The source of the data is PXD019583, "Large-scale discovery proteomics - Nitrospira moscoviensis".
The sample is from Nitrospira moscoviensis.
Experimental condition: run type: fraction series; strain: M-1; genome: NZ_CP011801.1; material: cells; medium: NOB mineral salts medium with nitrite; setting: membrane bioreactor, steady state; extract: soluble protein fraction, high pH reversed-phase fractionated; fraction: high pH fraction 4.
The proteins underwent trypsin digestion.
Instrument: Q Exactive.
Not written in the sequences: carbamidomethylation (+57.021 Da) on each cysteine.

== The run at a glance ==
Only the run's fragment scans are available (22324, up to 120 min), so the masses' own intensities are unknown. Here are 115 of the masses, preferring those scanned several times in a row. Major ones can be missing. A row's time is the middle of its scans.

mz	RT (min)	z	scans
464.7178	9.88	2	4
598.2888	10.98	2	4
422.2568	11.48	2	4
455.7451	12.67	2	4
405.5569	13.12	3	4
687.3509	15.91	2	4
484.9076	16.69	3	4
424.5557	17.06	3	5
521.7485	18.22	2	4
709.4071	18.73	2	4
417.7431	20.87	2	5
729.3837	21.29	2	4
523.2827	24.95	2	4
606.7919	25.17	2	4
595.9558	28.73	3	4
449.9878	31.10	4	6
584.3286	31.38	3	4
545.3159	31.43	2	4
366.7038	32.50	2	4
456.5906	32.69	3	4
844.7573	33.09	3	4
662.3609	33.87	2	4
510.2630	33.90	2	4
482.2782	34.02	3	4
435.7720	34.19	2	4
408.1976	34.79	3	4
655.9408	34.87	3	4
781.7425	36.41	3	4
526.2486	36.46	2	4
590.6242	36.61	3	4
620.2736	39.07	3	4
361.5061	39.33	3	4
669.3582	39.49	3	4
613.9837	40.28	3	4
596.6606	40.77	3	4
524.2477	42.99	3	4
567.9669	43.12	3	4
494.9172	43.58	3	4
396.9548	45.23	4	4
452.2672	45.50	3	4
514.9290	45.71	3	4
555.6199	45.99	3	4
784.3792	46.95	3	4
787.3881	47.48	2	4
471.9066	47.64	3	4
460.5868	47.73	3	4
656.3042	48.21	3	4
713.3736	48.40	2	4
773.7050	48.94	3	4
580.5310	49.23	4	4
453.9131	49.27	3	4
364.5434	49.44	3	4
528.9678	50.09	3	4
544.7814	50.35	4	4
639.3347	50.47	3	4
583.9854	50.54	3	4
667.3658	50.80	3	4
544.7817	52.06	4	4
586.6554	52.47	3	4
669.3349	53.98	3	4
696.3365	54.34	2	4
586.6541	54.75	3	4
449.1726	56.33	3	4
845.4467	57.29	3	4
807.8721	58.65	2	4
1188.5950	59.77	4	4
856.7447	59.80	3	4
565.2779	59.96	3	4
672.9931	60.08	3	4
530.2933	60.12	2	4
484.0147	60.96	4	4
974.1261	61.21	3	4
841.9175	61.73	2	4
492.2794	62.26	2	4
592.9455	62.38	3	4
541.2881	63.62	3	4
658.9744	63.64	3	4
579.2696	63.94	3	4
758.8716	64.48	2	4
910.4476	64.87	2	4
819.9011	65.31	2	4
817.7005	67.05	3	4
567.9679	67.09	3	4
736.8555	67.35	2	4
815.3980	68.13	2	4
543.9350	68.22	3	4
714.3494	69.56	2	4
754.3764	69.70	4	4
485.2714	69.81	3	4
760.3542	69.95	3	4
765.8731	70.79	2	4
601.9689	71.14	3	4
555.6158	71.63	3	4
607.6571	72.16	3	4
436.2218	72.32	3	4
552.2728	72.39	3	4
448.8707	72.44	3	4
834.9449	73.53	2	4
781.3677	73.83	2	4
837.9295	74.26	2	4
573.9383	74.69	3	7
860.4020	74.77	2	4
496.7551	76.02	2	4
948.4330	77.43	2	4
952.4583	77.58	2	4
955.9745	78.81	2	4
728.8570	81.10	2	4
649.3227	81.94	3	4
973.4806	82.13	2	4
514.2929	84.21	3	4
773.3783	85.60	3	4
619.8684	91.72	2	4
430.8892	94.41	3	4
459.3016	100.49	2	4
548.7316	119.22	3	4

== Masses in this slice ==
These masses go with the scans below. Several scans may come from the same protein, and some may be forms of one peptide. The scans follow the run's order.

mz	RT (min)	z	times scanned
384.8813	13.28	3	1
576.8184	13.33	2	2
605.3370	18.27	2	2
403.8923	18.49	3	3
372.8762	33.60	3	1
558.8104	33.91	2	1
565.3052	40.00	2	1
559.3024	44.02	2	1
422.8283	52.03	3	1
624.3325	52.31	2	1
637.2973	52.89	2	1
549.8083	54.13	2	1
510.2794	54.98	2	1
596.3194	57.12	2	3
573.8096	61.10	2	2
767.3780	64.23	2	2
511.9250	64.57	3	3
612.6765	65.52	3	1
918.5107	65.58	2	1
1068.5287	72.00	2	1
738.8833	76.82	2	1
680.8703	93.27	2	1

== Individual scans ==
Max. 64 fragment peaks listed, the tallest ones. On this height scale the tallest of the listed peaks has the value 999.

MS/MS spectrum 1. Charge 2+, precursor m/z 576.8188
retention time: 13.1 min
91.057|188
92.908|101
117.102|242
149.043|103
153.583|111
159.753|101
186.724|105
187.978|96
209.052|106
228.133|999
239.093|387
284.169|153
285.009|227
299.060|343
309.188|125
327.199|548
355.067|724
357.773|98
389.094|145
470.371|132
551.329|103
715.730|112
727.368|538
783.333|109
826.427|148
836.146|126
Peaks accounted for: 284.169: y2 +HK, 727.368: y7, 826.427: y8 +V, 228.133: b2 +VQ, 327.199: b3 +V, 309.188: b3-18
Best hit: VQVVPGTSTHK
Confidence: 0.90
Alternative assignments: none found
From: Uncharacterized protein (NITMOv2_3785, A0A0K2GGW2)

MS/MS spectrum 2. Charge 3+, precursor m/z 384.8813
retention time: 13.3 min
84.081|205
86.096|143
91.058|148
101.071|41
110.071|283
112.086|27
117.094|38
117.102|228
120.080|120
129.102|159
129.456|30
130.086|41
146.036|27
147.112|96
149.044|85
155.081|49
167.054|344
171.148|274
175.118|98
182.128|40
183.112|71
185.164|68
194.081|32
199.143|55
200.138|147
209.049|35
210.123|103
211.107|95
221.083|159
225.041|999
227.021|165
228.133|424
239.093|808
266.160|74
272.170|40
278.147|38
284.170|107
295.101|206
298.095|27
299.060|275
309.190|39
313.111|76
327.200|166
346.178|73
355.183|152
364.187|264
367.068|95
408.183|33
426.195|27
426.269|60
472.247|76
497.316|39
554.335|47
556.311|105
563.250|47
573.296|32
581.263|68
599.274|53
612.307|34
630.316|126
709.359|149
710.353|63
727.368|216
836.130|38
The same neutral mass as scan 1, in a different charge state and at about the same time. Shared peaks include that scan's b2, b3, y2 and y7.
Peaks accounted for: 147.112: y1 +K, 284.170: y2 +H, 472.247: y4 +ST, 573.296: y5 +T, 630.316: y6 +G, 727.368: y7 +P, 364.187: y7^2, 228.133: b2 +VQ, 327.200: b3 +V, 426.269: b4 +V, 129.102: y1-18, 130.086: y1-17, 266.160: y2-18, 278.147: y5-18^2, 612.307: y6-18, 709.359: y7-18, 355.183: y7-18^2, 210.123: b2-18, 211.107: b2-17, 309.190: b3-18, 200.138: a2, 581.263: int. PGTSTH, 84.081: imm K-17, 101.071: imm Q, 110.071: imm H
Best hit: VQVVPGTSTHK
Confidence: 0.99
Alternative assignments: none found
From: Uncharacterized protein (NITMOv2_3785, A0A0K2GGW2)

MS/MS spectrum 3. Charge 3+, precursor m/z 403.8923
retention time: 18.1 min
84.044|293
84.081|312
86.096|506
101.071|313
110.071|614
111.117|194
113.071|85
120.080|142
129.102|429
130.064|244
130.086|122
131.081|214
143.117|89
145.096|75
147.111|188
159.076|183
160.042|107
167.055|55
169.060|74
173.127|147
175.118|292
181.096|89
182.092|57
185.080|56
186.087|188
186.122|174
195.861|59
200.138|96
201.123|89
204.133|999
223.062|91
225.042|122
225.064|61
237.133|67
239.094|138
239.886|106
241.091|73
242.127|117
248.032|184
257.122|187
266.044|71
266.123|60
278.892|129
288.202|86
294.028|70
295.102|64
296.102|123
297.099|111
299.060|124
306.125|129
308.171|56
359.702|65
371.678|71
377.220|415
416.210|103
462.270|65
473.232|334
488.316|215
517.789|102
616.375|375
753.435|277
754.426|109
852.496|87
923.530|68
Peaks accounted for: 175.118: y1 +R, 288.202: y2 +L, 488.316: y4 +SL, 616.375: y5 +Q, 753.435: y6 +H, 377.220: y6^2, 852.496: y7 +V, 923.530: y8 +A, 462.270: y8^2, 159.076: b2 +TG, 517.789: y9-17^2, 131.081: a2, 257.122: int. GQA, 308.171: int. AVH, 84.044: imm Q-17, 86.096: imm L/I, 101.071: imm Q, 110.071: imm H
Best hit: TGQAVHQSLLR
Confidence: 0.99
Alternative assignments: none found
From: D-alanine--D-alanine ligase (ddlB, A0A0K2G7W2)

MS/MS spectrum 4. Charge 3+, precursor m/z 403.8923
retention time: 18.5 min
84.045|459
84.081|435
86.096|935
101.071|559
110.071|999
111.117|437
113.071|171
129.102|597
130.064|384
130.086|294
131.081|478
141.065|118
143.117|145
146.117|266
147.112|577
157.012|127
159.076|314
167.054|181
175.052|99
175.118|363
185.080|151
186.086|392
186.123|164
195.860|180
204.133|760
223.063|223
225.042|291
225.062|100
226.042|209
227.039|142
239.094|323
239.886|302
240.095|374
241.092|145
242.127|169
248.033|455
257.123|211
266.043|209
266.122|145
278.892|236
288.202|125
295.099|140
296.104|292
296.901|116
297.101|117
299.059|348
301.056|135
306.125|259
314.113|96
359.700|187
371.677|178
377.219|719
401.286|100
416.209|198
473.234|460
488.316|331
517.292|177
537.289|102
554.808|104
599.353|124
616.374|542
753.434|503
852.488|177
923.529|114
Same precursor as scan 3 and at about the same time. The peaks in common include scan 3's y1, y2, y4, y5, y6, y6^2, y7 and y8.
Peaks accounted for: 175.118: y1 +R, 288.202: y2 +L, 401.286: y3 +L, 488.316: y4 +S, 616.374: y5 +Q, 753.434: y6 +H, 377.219: y6^2, 852.488: y7 +V, 923.529: y8 +A, 554.808: y10^2 +GQ, 159.076: b2 +TG, 599.353: y5-17, 517.292: y9-18^2, 141.065: b2-18, 131.081: a2, 257.123: int. GQA, 84.045: imm Q-17, 86.096: imm L/I, 101.071: imm Q, 110.071: imm H
Best hit: TGQAVHQSLLR
Confidence: 0.99
Alternative assignments: none found
From: D-alanine--D-alanine ligase (ddlB, A0A0K2G7W2)

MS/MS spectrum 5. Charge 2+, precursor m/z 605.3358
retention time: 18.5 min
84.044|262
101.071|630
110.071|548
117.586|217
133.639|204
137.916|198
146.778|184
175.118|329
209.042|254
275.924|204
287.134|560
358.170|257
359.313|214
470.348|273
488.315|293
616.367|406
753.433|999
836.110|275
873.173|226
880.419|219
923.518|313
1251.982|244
The same neutral mass as scan 3, in a different charge state and at about the same time. Shared peaks include scan 3's y1, y4 and y6.
Peaks accounted for: 175.118: y1 +R, 488.315: y4 +SLL, 753.433: y6 +HQ, 287.134: b3 +TGQ, 358.170: b4 +A, 84.044: imm Q-17, 101.071: imm Q, 110.071: imm H
Best hit: TGQAVHQSLLR
Confidence: 0.99
Alternative assignments: none found
From: D-alanine--D-alanine ligase (ddlB, A0A0K2G7W2)

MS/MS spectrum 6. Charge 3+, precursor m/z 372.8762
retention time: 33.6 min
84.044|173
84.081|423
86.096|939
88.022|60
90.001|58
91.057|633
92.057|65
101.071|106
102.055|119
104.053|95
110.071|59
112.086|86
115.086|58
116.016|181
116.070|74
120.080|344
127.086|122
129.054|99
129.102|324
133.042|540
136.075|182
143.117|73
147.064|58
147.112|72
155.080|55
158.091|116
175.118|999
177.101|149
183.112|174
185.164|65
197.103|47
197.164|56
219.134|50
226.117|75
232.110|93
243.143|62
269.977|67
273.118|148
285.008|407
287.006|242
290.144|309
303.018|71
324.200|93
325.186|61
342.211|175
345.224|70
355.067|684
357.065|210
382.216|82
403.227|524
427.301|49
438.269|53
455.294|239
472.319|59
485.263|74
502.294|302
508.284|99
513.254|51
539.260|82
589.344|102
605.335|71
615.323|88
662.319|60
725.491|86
Peaks accounted for: 175.118: y1 +R, 290.144: y2 +D, 403.227: y3 +I, 502.294: y4 +V, 662.319: y5 +C, 243.143: b2 +KN, 342.211: b3 +V, 455.294: b4 +L, 615.323: b5 +C, 158.091: y1-17, 273.118: y2-17, 485.263: y4-17, 226.117: b2-17, 324.200: b3-18, 325.186: b3-17, 438.269: b4-17, 427.301: a4, 84.081: imm K-17, 86.096: imm L/I, 112.086: imm R-17, 133.042: imm C(cam)
Best hit: KNVLCVIDR
Confidence: 0.99
Alternative assignments: none found
From: Uncharacterized protein (NITMOv2_3785, A0A0K2GGW2)

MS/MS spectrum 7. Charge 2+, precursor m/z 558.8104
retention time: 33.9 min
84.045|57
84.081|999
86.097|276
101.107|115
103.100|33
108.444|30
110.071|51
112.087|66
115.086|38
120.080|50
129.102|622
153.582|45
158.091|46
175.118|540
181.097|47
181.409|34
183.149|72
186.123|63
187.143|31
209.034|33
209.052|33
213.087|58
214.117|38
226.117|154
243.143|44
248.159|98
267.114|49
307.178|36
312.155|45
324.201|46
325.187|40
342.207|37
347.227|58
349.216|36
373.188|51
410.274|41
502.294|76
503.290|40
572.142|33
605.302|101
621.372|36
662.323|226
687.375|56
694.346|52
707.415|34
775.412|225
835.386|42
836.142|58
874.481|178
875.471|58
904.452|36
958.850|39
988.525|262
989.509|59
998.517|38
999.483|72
Same neutral mass as scan 6, in a different charge state and at about the same time. The peaks in common include that scan's b2, b3, y1, y4 and y5.
Peaks accounted for: 175.118: y1 +R, 502.294: y4 +VID, 662.323: y5 +C, 775.412: y6 +L, 874.481: y7 +V, 988.525: y8 +N, 243.143: b2 +KN, 342.207: b3 +V, 158.091: y1-17, 226.117: b2-17, 324.201: b3-18, 325.187: b3-17, 101.107: a1, 373.188: int. VLC, 84.081: imm K-17, 86.097: imm L/I, 112.087: imm R-17
Best hit: KNVLCVIDR
Confidence: 0.99
Alternative assignments: none found
From: Uncharacterized protein (NITMOv2_3785, A0A0K2GGW2)

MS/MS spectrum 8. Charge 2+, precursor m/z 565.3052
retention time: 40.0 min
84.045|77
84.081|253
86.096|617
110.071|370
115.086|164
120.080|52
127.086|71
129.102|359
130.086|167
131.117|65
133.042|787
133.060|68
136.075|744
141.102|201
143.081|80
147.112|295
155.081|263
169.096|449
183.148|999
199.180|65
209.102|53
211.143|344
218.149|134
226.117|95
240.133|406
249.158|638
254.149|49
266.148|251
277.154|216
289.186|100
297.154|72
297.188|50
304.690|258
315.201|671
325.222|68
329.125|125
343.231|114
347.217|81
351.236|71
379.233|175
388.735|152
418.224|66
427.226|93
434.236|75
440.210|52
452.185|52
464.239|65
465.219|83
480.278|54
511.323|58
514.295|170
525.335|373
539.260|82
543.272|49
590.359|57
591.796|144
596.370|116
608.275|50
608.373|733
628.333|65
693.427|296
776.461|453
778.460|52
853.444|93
Peaks accounted for: 147.112: y1 +K, 218.149: y2 +A, 315.201: y3 +P, 525.335: y5 +PL, 596.370: y6 +A, 693.427: y7 +P, 347.217: y7^2, 853.444: y8 +C, 427.226: y8^2, 277.154: b2 +YL, 129.102: y1-18, 130.086: y1-17, 297.188: y3-18, 249.158: a2, 266.148: int. PAP, 329.125: int. CPA, 379.233: int. PAPL, 84.081: imm K-17, 86.096: imm L/I, 133.042: imm C(cam), 136.075: imm Y
Best hit: YLCPAPLPAK
Confidence: 0.99
Alternative assignments: none found
From: D-alanine--D-alanine ligase (ddlB, A0A0K2G7W2)

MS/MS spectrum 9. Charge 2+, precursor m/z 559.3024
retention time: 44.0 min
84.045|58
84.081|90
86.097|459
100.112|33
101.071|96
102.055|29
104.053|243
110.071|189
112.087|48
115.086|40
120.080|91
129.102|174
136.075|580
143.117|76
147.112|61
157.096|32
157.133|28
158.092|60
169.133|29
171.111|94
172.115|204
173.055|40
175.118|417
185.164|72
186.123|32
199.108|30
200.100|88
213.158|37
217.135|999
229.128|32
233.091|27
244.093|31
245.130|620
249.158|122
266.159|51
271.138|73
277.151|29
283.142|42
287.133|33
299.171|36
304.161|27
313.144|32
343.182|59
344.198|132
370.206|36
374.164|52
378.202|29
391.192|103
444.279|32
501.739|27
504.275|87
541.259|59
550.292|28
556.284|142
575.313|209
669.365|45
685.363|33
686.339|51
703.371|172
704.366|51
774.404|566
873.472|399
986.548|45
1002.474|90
Peaks accounted for: 175.118: y1 +R, 304.161: y2 +E, 391.192: y3 +S, 504.275: y4 +I, 575.313: y5 +A, 703.371: y6 +Q, 774.404: y7 +A, 873.472: y8 +V, 986.548: y9 +L, 245.130: b2 +ML, 344.198: b3 +V, 158.092: y1-17, 287.133: y2-17, 374.164: y3-17, 685.363: y6-18, 686.339: y6-17, 343.182: y6-18^2, 217.135: a2, 550.292: precursor-18^2, 143.117: int. VA-28, 171.111: int. VA, 185.164: int. LV-28, 200.100: int. AQ, 213.158: int. LV, 271.138: int. AQA, 299.171: int. VAQ, 370.206: int. VAQA, 84.045: imm E-18, 86.097: imm L/I, 101.071: imm Q, 102.055: imm E, 104.053: imm M, 112.087: imm R-17
Best hit: MLVAQAISER
Confidence: 0.99
Alternative assignments: none found
From: PIN domain-containing protein (NITMOv2_2772, A0A0K2GE00)

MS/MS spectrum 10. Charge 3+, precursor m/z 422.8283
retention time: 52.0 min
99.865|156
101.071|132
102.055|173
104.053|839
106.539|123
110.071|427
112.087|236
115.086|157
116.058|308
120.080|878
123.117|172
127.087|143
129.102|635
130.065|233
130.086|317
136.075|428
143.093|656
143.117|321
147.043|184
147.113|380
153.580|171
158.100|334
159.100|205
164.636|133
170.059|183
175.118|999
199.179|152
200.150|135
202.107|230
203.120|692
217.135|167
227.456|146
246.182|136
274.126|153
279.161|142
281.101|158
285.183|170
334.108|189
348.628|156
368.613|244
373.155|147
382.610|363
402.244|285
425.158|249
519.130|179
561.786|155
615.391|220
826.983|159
Peaks accounted for: none
Best hit: unidentified

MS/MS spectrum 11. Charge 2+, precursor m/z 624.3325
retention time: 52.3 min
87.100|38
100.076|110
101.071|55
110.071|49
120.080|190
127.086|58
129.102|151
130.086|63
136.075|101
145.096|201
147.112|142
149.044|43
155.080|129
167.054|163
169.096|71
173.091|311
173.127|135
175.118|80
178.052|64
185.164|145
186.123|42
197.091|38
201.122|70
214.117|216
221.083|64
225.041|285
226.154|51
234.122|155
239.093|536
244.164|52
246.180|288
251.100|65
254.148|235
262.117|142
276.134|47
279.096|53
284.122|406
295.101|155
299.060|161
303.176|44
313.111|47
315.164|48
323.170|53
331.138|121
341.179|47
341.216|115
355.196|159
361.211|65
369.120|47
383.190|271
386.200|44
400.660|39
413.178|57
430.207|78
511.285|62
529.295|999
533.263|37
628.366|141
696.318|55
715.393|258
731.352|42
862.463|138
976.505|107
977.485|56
Peaks accounted for: 147.112: y1 +K, 246.180: y2 +V, 529.295: y5 +PAD, 628.366: y6 +V, 715.393: y7 +S, 862.463: y8 +F, 976.505: y9 +N, 173.091: b2 +AT, 386.200: b4 +VN, 533.263: b5 +F, 129.102: y1-18, 130.086: y1-17, 511.285: y5-18, 155.080: b2-18, 254.148: b3-18, 145.096: a2, 244.164: a3, 169.096: int. PA, 173.127: int. TV-28, 186.123: int. VN-28, 201.122: int. TV, 214.117: int. VN, 234.122: int. NF-28, 262.117: int. NF, 284.122: int. PAD, 315.164: int. TVN, 355.196: int. SVPA, 383.190: int. VPAD, 120.080: imm F
Best hit: ATVNFSVPADVK
Confidence: 0.99
Alternative assignments: none found
From: Uncharacterized protein (NITMOv2_1049, A0A0K2G967)

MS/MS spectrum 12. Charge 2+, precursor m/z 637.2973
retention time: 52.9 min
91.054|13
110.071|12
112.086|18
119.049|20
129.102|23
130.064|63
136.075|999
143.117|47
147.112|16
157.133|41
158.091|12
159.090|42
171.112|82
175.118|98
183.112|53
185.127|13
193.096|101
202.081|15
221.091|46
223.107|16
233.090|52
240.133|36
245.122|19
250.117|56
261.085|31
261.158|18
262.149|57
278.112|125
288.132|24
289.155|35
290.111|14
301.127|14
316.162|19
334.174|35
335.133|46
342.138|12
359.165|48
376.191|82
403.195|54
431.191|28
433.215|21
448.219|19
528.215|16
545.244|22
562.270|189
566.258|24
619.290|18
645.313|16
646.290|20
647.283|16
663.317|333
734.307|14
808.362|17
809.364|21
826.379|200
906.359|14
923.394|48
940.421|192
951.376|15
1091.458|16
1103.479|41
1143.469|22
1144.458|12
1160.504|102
Peaks accounted for: 175.118: y1 +R, 262.149: y2 +S, 376.191: y3 +N, 562.270: y4 +W, 663.317: y5 +T, 826.379: y6 +Y, 940.421: y7 +N, 1103.479: y8 +Y, 1160.504: y9 +G, 171.112: b2 +LG, 334.174: b3 +Y, 448.219: b4 +N, 158.091: y1-17, 245.122: y2-17, 359.165: y3-17, 545.244: y4-17, 646.290: y5-17, 808.362: y6-18, 923.394: y7-17, 1143.469: y9-17, 316.162: b3-18, 431.191: b4-17, 143.117: a2, 193.096: int. GY-28, 202.081: int. NS, 221.091: int. GY, 250.117: int. YN-28, 278.112: int. YN, 288.132: int. TW, 301.127: int. WN, 335.133: int. GYN, 112.086: imm R-17, 136.075: imm Y, 159.090: imm W
Best hit: LGYNYTWNSR
Confidence: 0.99
Alternative assignments: none found
From: Small ribosomal subunit protein uS3 (rpsC, A0A0K2G9M2)

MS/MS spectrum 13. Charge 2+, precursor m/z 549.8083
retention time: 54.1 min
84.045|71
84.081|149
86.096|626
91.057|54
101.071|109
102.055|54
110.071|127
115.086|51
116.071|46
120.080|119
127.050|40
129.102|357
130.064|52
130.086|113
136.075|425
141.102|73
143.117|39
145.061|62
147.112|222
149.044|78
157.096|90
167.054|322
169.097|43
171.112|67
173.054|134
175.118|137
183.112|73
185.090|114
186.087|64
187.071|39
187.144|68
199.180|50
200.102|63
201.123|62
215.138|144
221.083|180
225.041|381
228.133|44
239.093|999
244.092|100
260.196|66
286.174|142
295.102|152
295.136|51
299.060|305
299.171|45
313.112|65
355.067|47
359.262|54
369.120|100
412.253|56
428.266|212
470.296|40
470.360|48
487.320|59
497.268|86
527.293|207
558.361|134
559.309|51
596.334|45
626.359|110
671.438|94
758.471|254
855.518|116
Peaks accounted for: 147.112: y1 +K, 260.196: y2 +L, 359.262: y3 +V, 487.320: y4 +Q, 558.361: y5 +A, 671.438: y6 +L, 758.471: y7 +S, 855.518: y8 +P, 428.266: y8^2, 173.054: b2 +GD, 244.092: b3 +A, 129.102: y1-18, 130.086: y1-17, 470.296: y4-17, 145.061: a2, 299.171: int. AQV, 412.253: int. LAQV, 497.268: int. PSLAQ, 596.334: int. PSLAQV, 84.045: imm Q-17, 84.081: imm K-17, 86.096: imm L/I, 101.071: imm Q
Best hit: GDAPSLAQVLK
Confidence: 0.99
Alternative assignments: none found
From: D-alanine--D-alanine ligase (ddlB, A0A0K2G7W2)

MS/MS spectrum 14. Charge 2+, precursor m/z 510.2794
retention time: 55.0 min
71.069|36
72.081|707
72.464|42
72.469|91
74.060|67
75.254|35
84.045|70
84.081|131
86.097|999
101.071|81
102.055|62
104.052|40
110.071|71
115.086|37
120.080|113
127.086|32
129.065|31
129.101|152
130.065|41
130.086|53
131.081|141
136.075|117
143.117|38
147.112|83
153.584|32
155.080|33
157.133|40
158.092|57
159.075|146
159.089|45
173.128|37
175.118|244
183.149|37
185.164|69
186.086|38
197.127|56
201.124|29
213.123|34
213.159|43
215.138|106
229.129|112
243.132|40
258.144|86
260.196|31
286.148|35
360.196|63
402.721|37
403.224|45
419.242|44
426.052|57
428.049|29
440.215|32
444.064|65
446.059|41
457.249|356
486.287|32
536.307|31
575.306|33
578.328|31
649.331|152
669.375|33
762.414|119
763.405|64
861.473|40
Peaks accounted for: 175.118: y1 +R, 419.242: y3 +LM, 649.331: y5 +TE, 762.414: y6 +L, 861.473: y7 +V, 159.075: b2 +SA, 258.144: b3 +V, 158.092: y1-17, 131.081: a2, 185.164: int. VL-28, 197.127: int. LT-18, 213.159: int. VL, 215.138: int. LT, 243.132: int. EL, 72.081: imm V, 74.060: imm T, 84.045: imm E-18, 86.097: imm L/I, 102.055: imm E, 104.052: imm M
Best hit: SAVLTELMR
Confidence: 0.99
Alternative assignments: none found
From: Uncharacterized protein (NITMOv2_1049, A0A0K2G967)

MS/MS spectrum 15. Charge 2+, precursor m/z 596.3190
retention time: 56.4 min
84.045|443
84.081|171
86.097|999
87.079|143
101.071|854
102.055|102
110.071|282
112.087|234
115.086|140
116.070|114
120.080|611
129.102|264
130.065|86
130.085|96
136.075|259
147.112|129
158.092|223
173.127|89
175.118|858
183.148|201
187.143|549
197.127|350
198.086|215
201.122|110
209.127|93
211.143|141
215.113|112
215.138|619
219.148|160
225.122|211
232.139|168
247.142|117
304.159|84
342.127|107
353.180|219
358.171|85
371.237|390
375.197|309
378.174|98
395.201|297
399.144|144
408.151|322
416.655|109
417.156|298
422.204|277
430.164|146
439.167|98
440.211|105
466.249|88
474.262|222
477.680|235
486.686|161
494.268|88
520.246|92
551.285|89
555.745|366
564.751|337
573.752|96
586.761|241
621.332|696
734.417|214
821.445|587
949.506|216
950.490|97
Peaks accounted for: 175.118: y1 +R, 304.159: y2 +E, 375.197: y3 +A, 474.262: y4 +V, 621.332: y5 +F, 734.417: y6 +I, 821.445: y7 +S, 949.506: y8 +Q, 158.092: y1-17, 358.171: y3-17, 466.249: y8-18^2, 225.122: b2-18, 353.180: b3-18, 440.211: b4-18, 102.055: a1, 215.138: a2, 173.127: int. SI-28, 201.122: int. SI, 219.148: int. FV-28, 247.142: int. FV, 84.045: imm E-18, 86.097: imm L/I, 101.071: imm Q, 112.087: imm R-17, 120.080: imm F
Best hit: ELQSIFVAER
Confidence: 0.99
Alternative assignments: none found
From: Guanylate kinase (gmk, A0A0K2GC13)

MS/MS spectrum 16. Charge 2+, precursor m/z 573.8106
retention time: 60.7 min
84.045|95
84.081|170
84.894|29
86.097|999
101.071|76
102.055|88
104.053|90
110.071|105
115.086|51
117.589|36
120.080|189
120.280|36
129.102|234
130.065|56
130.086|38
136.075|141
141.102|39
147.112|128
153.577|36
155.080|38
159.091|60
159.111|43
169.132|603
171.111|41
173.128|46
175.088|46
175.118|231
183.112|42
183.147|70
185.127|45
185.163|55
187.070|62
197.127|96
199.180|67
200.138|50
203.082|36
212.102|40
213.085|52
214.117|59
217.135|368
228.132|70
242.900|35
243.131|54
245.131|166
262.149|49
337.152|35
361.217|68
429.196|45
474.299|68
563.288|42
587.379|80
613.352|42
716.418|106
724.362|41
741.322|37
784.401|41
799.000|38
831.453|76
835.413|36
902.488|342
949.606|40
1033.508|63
Peaks accounted for: 175.118: y1 +R, 262.149: y2 +S, 361.217: y3 +V, 474.299: y4 +L, 587.379: y5 +L, 716.418: y6 +E, 831.453: y7 +D, 902.488: y8 +A, 245.131: b2 +LM, 217.135: a2, 175.088: int. MA-28, 187.070: int. AD, 203.082: int. MA, 243.131: int. EL, 429.196: int. ADEL, 84.045: imm E-18, 86.097: imm L/I, 102.055: imm E, 104.053: imm M
Best hit: LMADELLVSR
Confidence: 0.99
Alternative assignments: none found
From: Type II secretion system protein J (NITMOv2_2111, A0A0K2GC54)

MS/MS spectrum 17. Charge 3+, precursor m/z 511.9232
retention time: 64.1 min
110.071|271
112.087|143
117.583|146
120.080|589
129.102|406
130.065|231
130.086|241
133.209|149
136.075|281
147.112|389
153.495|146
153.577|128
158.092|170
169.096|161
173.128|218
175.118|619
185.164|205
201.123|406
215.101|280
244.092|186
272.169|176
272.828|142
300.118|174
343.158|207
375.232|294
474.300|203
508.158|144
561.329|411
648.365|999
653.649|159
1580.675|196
Peaks accounted for: 175.118: y1 +R, 375.232: y3 +TV, 474.300: y4 +V, 561.329: y5 +S, 648.365: y6 +S, 215.101: b2 +VD, 343.158: b3 +Q, 158.092: y1-17, 300.118: int. PSD, 112.087: imm R-17
Best hit: VDQPSDMLSSVTVR
Confidence: 0.99
Alternative assignments: none found
From: RNA polymerase, sigma-54 (Sigma N) factor (rpoN, A0A0K2G9L8)

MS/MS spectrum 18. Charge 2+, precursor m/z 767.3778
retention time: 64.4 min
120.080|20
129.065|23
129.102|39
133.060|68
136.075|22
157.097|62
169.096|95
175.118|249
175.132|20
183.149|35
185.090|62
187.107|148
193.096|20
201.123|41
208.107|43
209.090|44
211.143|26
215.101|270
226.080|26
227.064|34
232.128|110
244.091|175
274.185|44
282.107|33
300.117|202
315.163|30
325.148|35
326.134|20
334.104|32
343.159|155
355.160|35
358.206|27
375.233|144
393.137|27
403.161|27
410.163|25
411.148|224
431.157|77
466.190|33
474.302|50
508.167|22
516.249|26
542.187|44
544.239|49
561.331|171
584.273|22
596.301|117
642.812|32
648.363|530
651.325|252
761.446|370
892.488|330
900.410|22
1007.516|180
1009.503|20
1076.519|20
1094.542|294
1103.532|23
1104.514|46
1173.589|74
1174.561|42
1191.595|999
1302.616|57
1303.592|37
Same neutral mass as scan 17, at another charge and at about the same time. Shared peaks include that scan's b2, b3, y1, y3, y4, y5 and y6.
Peaks accounted for: 175.118: y1 +R, 274.185: y2 +V, 375.233: y3 +T, 474.302: y4 +V, 561.331: y5 +S, 648.363: y6 +S, 761.446: y7 +L, 892.488: y8 +M, 1007.516: y9 +D, 1094.542: y10 +S, 1191.595: y11 +P, 596.301: y11^2, 215.101: b2 +VD, 343.159: b3 +Q, 358.206: y3-17, 1173.589: y11-18, 1174.561: y11-17, 1302.616: y12-17, 651.325: y12-18^2, 325.148: b3-18, 326.134: b3-17, 187.107: a2, 315.163: a3, 157.097: int. PS-28, 185.090: int. PS, 201.123: int. LS, 244.091: int. DQ, 282.107: int. PSD-18, 300.117: int. PSD, 334.104: int. SDM, 431.157: int. PSDM, 544.239: int. PSDML
Best hit: VDQPSDMLSSVTVR
Confidence: 0.99
Alternative assignments: none found
From: RNA polymerase, sigma-54 (Sigma N) factor (rpoN, A0A0K2G9L8)

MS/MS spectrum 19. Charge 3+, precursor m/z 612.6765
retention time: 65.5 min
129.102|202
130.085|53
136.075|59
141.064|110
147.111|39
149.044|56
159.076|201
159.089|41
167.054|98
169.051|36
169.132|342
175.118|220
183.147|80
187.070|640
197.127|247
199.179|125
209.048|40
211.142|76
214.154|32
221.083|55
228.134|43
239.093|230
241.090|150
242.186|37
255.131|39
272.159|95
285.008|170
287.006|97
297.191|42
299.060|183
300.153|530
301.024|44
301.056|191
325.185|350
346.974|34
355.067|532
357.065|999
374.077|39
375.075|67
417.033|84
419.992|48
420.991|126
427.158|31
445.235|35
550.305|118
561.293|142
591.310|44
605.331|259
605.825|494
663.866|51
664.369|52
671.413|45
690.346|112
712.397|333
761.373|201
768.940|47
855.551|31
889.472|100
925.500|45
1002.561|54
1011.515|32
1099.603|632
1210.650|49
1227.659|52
Peaks accounted for: 175.118: y1 +R, 561.293: y5, 690.346: y6 +E, 761.373: y7 +A, 889.472: y8 +K, 445.235: y8^2, 1002.561: y9 +L, 1099.603: y10 +P, 550.305: y10^2, 1227.659: y11 +Q, 663.866: y12^2 +V, 712.397: y13^2 +P, 768.940: y14^2 +L, 187.070: b2 +GE, 300.153: b3 +L, 1210.650: y11-17, 605.331: y11-18^2, 605.825: y11-17^2, 159.076: a2, 272.159: a3, 169.132: int. PV-28, 183.147: int. LP-28, 197.127: int. PV, 211.142: int. LP, 228.134: int. VQ, 242.186: int. LK, 325.185: int. PVQ, 664.369: y12^2 isotope
Best hit: GELLPVQPLKAESALDR
Confidence: 0.99
Alternative assignments: none found
From: Small ribosomal subunit protein uS3 (rpsC, A0A0K2G9M2)

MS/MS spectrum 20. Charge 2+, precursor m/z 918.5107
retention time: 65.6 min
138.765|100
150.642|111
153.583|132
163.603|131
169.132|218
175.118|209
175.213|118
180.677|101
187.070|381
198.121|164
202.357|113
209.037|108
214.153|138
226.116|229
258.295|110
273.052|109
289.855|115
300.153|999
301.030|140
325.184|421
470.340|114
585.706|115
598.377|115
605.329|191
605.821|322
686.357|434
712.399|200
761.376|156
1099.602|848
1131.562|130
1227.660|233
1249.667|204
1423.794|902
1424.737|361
Same neutral mass as scan 19, in a different charge state and at about the same time. Recurring here: that scan's b2, b3, y1, y7, y10, y11 and y13^2.
Peaks accounted for: 175.118: y1 +R, 761.376: y7, 1099.602: y10 +PLK, 1227.660: y11 +Q, 1423.794: y13 +PV, 712.399: y13^2, 187.070: b2 +GE, 300.153: b3 +L, 605.329: y11-18^2, 605.821: y11-17^2, 198.121: int. QP-28, 226.116: int. QP, 325.184: int. PVQ
Best hit: GELLPVQPLKAESALDR
Confidence: 0.90
Alternative assignments: none found
From: Small ribosomal subunit protein uS3 (rpsC, A0A0K2G9M2)

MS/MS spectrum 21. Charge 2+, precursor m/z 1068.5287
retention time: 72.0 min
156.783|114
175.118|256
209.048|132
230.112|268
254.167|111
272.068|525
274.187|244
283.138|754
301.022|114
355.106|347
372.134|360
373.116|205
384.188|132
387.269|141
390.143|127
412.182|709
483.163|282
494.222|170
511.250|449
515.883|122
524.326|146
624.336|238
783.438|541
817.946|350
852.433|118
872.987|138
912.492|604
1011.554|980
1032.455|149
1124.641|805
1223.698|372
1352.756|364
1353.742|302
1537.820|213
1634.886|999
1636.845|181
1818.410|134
Peaks accounted for: none
Best hit: no reliable match

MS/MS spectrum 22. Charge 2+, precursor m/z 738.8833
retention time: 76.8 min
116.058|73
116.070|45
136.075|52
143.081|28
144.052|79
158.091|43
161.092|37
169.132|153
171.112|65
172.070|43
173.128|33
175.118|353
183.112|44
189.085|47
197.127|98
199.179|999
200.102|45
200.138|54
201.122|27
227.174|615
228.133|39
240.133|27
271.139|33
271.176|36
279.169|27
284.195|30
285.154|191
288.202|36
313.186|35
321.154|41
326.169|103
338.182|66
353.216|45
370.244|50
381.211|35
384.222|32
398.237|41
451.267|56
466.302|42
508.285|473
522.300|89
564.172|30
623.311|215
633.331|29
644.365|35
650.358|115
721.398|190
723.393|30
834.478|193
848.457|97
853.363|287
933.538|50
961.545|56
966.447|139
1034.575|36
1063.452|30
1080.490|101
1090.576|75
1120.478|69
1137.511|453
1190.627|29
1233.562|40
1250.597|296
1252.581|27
Peaks accounted for: 175.118: y1 +R, 288.202: y2 +L, 451.267: y3 +Y, 508.285: y4 +G, 623.311: y5 +D, 853.363: y7 +DD, 966.447: y8 +L, 1080.490: y9 +N, 1137.511: y10 +G, 1250.597: y11 +I, 227.174: b2 +LI, 158.091: y1-17, 271.176: y2-17, 1120.478: y10-17, 1233.562: y11-17, 199.179: a2, 171.112: int. IG, 172.070: int. GN, 200.138: int. NL-28, 228.133: int. NL, 284.195: int. IIG, 285.154: int. IGN, 398.237: int. IIGN, 136.075: imm Y
Best hit: LIIGNLDDDGYLR
Confidence: 0.99
Alternative assignments: none found
From: RNA polymerase, sigma-54 (Sigma N) factor (rpoN, A0A0K2G9L8)

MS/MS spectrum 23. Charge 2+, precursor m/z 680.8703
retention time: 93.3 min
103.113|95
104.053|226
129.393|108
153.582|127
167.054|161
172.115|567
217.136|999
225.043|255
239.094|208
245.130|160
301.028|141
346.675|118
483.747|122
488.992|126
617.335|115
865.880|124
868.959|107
Peaks accounted for: 245.130: b2 +MI, 217.136: a2, 104.053: imm M
Best hit: MIADTIVEVLEK
Confidence: 0.60
Alternative assignments: another sequence or form 0.40
From: Glycosyl transferase family 1 domain-containing protein (NITMOv2_3507, A0A0K2GGE1), if the peptide is right

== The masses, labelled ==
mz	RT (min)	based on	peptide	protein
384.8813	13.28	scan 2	VQVVPGTSTHK	Uncharacterized protein (A0A0K2GGW2)
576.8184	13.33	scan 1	VQVVPGTSTHK	Uncharacterized protein (A0A0K2GGW2)
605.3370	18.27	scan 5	TGQAVHQSLLR	ddlB
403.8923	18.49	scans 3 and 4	TGQAVHQSLLR	ddlB
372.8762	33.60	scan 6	KNVLCVIDR	Uncharacterized protein (A0A0K2GGW2)
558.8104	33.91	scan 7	KNVLCVIDR	Uncharacterized protein (A0A0K2GGW2)
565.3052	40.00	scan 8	YLCPAPLPAK	ddlB
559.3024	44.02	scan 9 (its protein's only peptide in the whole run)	MLVAQAISER	PIN domain-containing protein (A0A0K2GE00) (rests on one peptide)
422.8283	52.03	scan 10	unlabelled	-
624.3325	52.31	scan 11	ATVNFSVPADVK	Uncharacterized protein (A0A0K2G967)
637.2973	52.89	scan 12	LGYNYTWNSR	rpsC
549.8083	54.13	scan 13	GDAPSLAQVLK	ddlB
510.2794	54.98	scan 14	SAVLTELMR	Uncharacterized protein (A0A0K2G967)
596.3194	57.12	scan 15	ELQSIFVAER	gmk
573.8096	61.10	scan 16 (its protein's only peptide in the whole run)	LMADELLVSR	Type II secretion system protein J (A0A0K2GC54) (rests on one peptide)
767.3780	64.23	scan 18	VDQPSDMLSSVTVR	rpoN
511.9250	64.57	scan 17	VDQPSDMLSSVTVR	rpoN
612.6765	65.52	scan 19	GELLPVQPLKAESALDR	rpsC
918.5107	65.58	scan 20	GELLPVQPLKAESALDR	rpsC
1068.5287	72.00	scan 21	unlabelled	-
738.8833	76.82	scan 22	LIIGNLDDDGYLR	rpoN
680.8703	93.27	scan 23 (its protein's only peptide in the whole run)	MIADTIVEVLEK (uncertain)	Glycosyl transferase family 1 domain-containing protein (A0A0K2GGE1), if the peptide is right (rests on one peptide)

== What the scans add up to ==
- Scans 1, 2, 6 and 7: 2 peptides of Uncharacterized protein (NITMOv2_3785, A0A0K2GGW2). These scans cover residues 50-60 and 68-76 of its 90 residues.
- Scans 3, 4, 5, 8 and 13: 3 peptides of D-alanine--D-alanine ligase (ddlB, A0A0K2G7W2). These scans cover residues 29-39, 127-137 and 232-241 of its 329 residues.
- Scans 11 and 14: 2 peptides of Uncharacterized protein (NITMOv2_1049, A0A0K2G967). These scans cover residues 2-13 and 26-34 of its 77 residues.
- Scans 12, 19 and 20: 2 peptides of Small ribosomal subunit protein uS3 (rpsC, A0A0K2G9M2). These scans cover residues 12-21 and 204-220 of its 223 residues.
- Scans 17, 18 and 22: 2 peptides of RNA polymerase, sigma-54 (Sigma N) factor (rpoN, A0A0K2G9L8). These scans cover residues 157-169 and 433-446 of its 502 residues.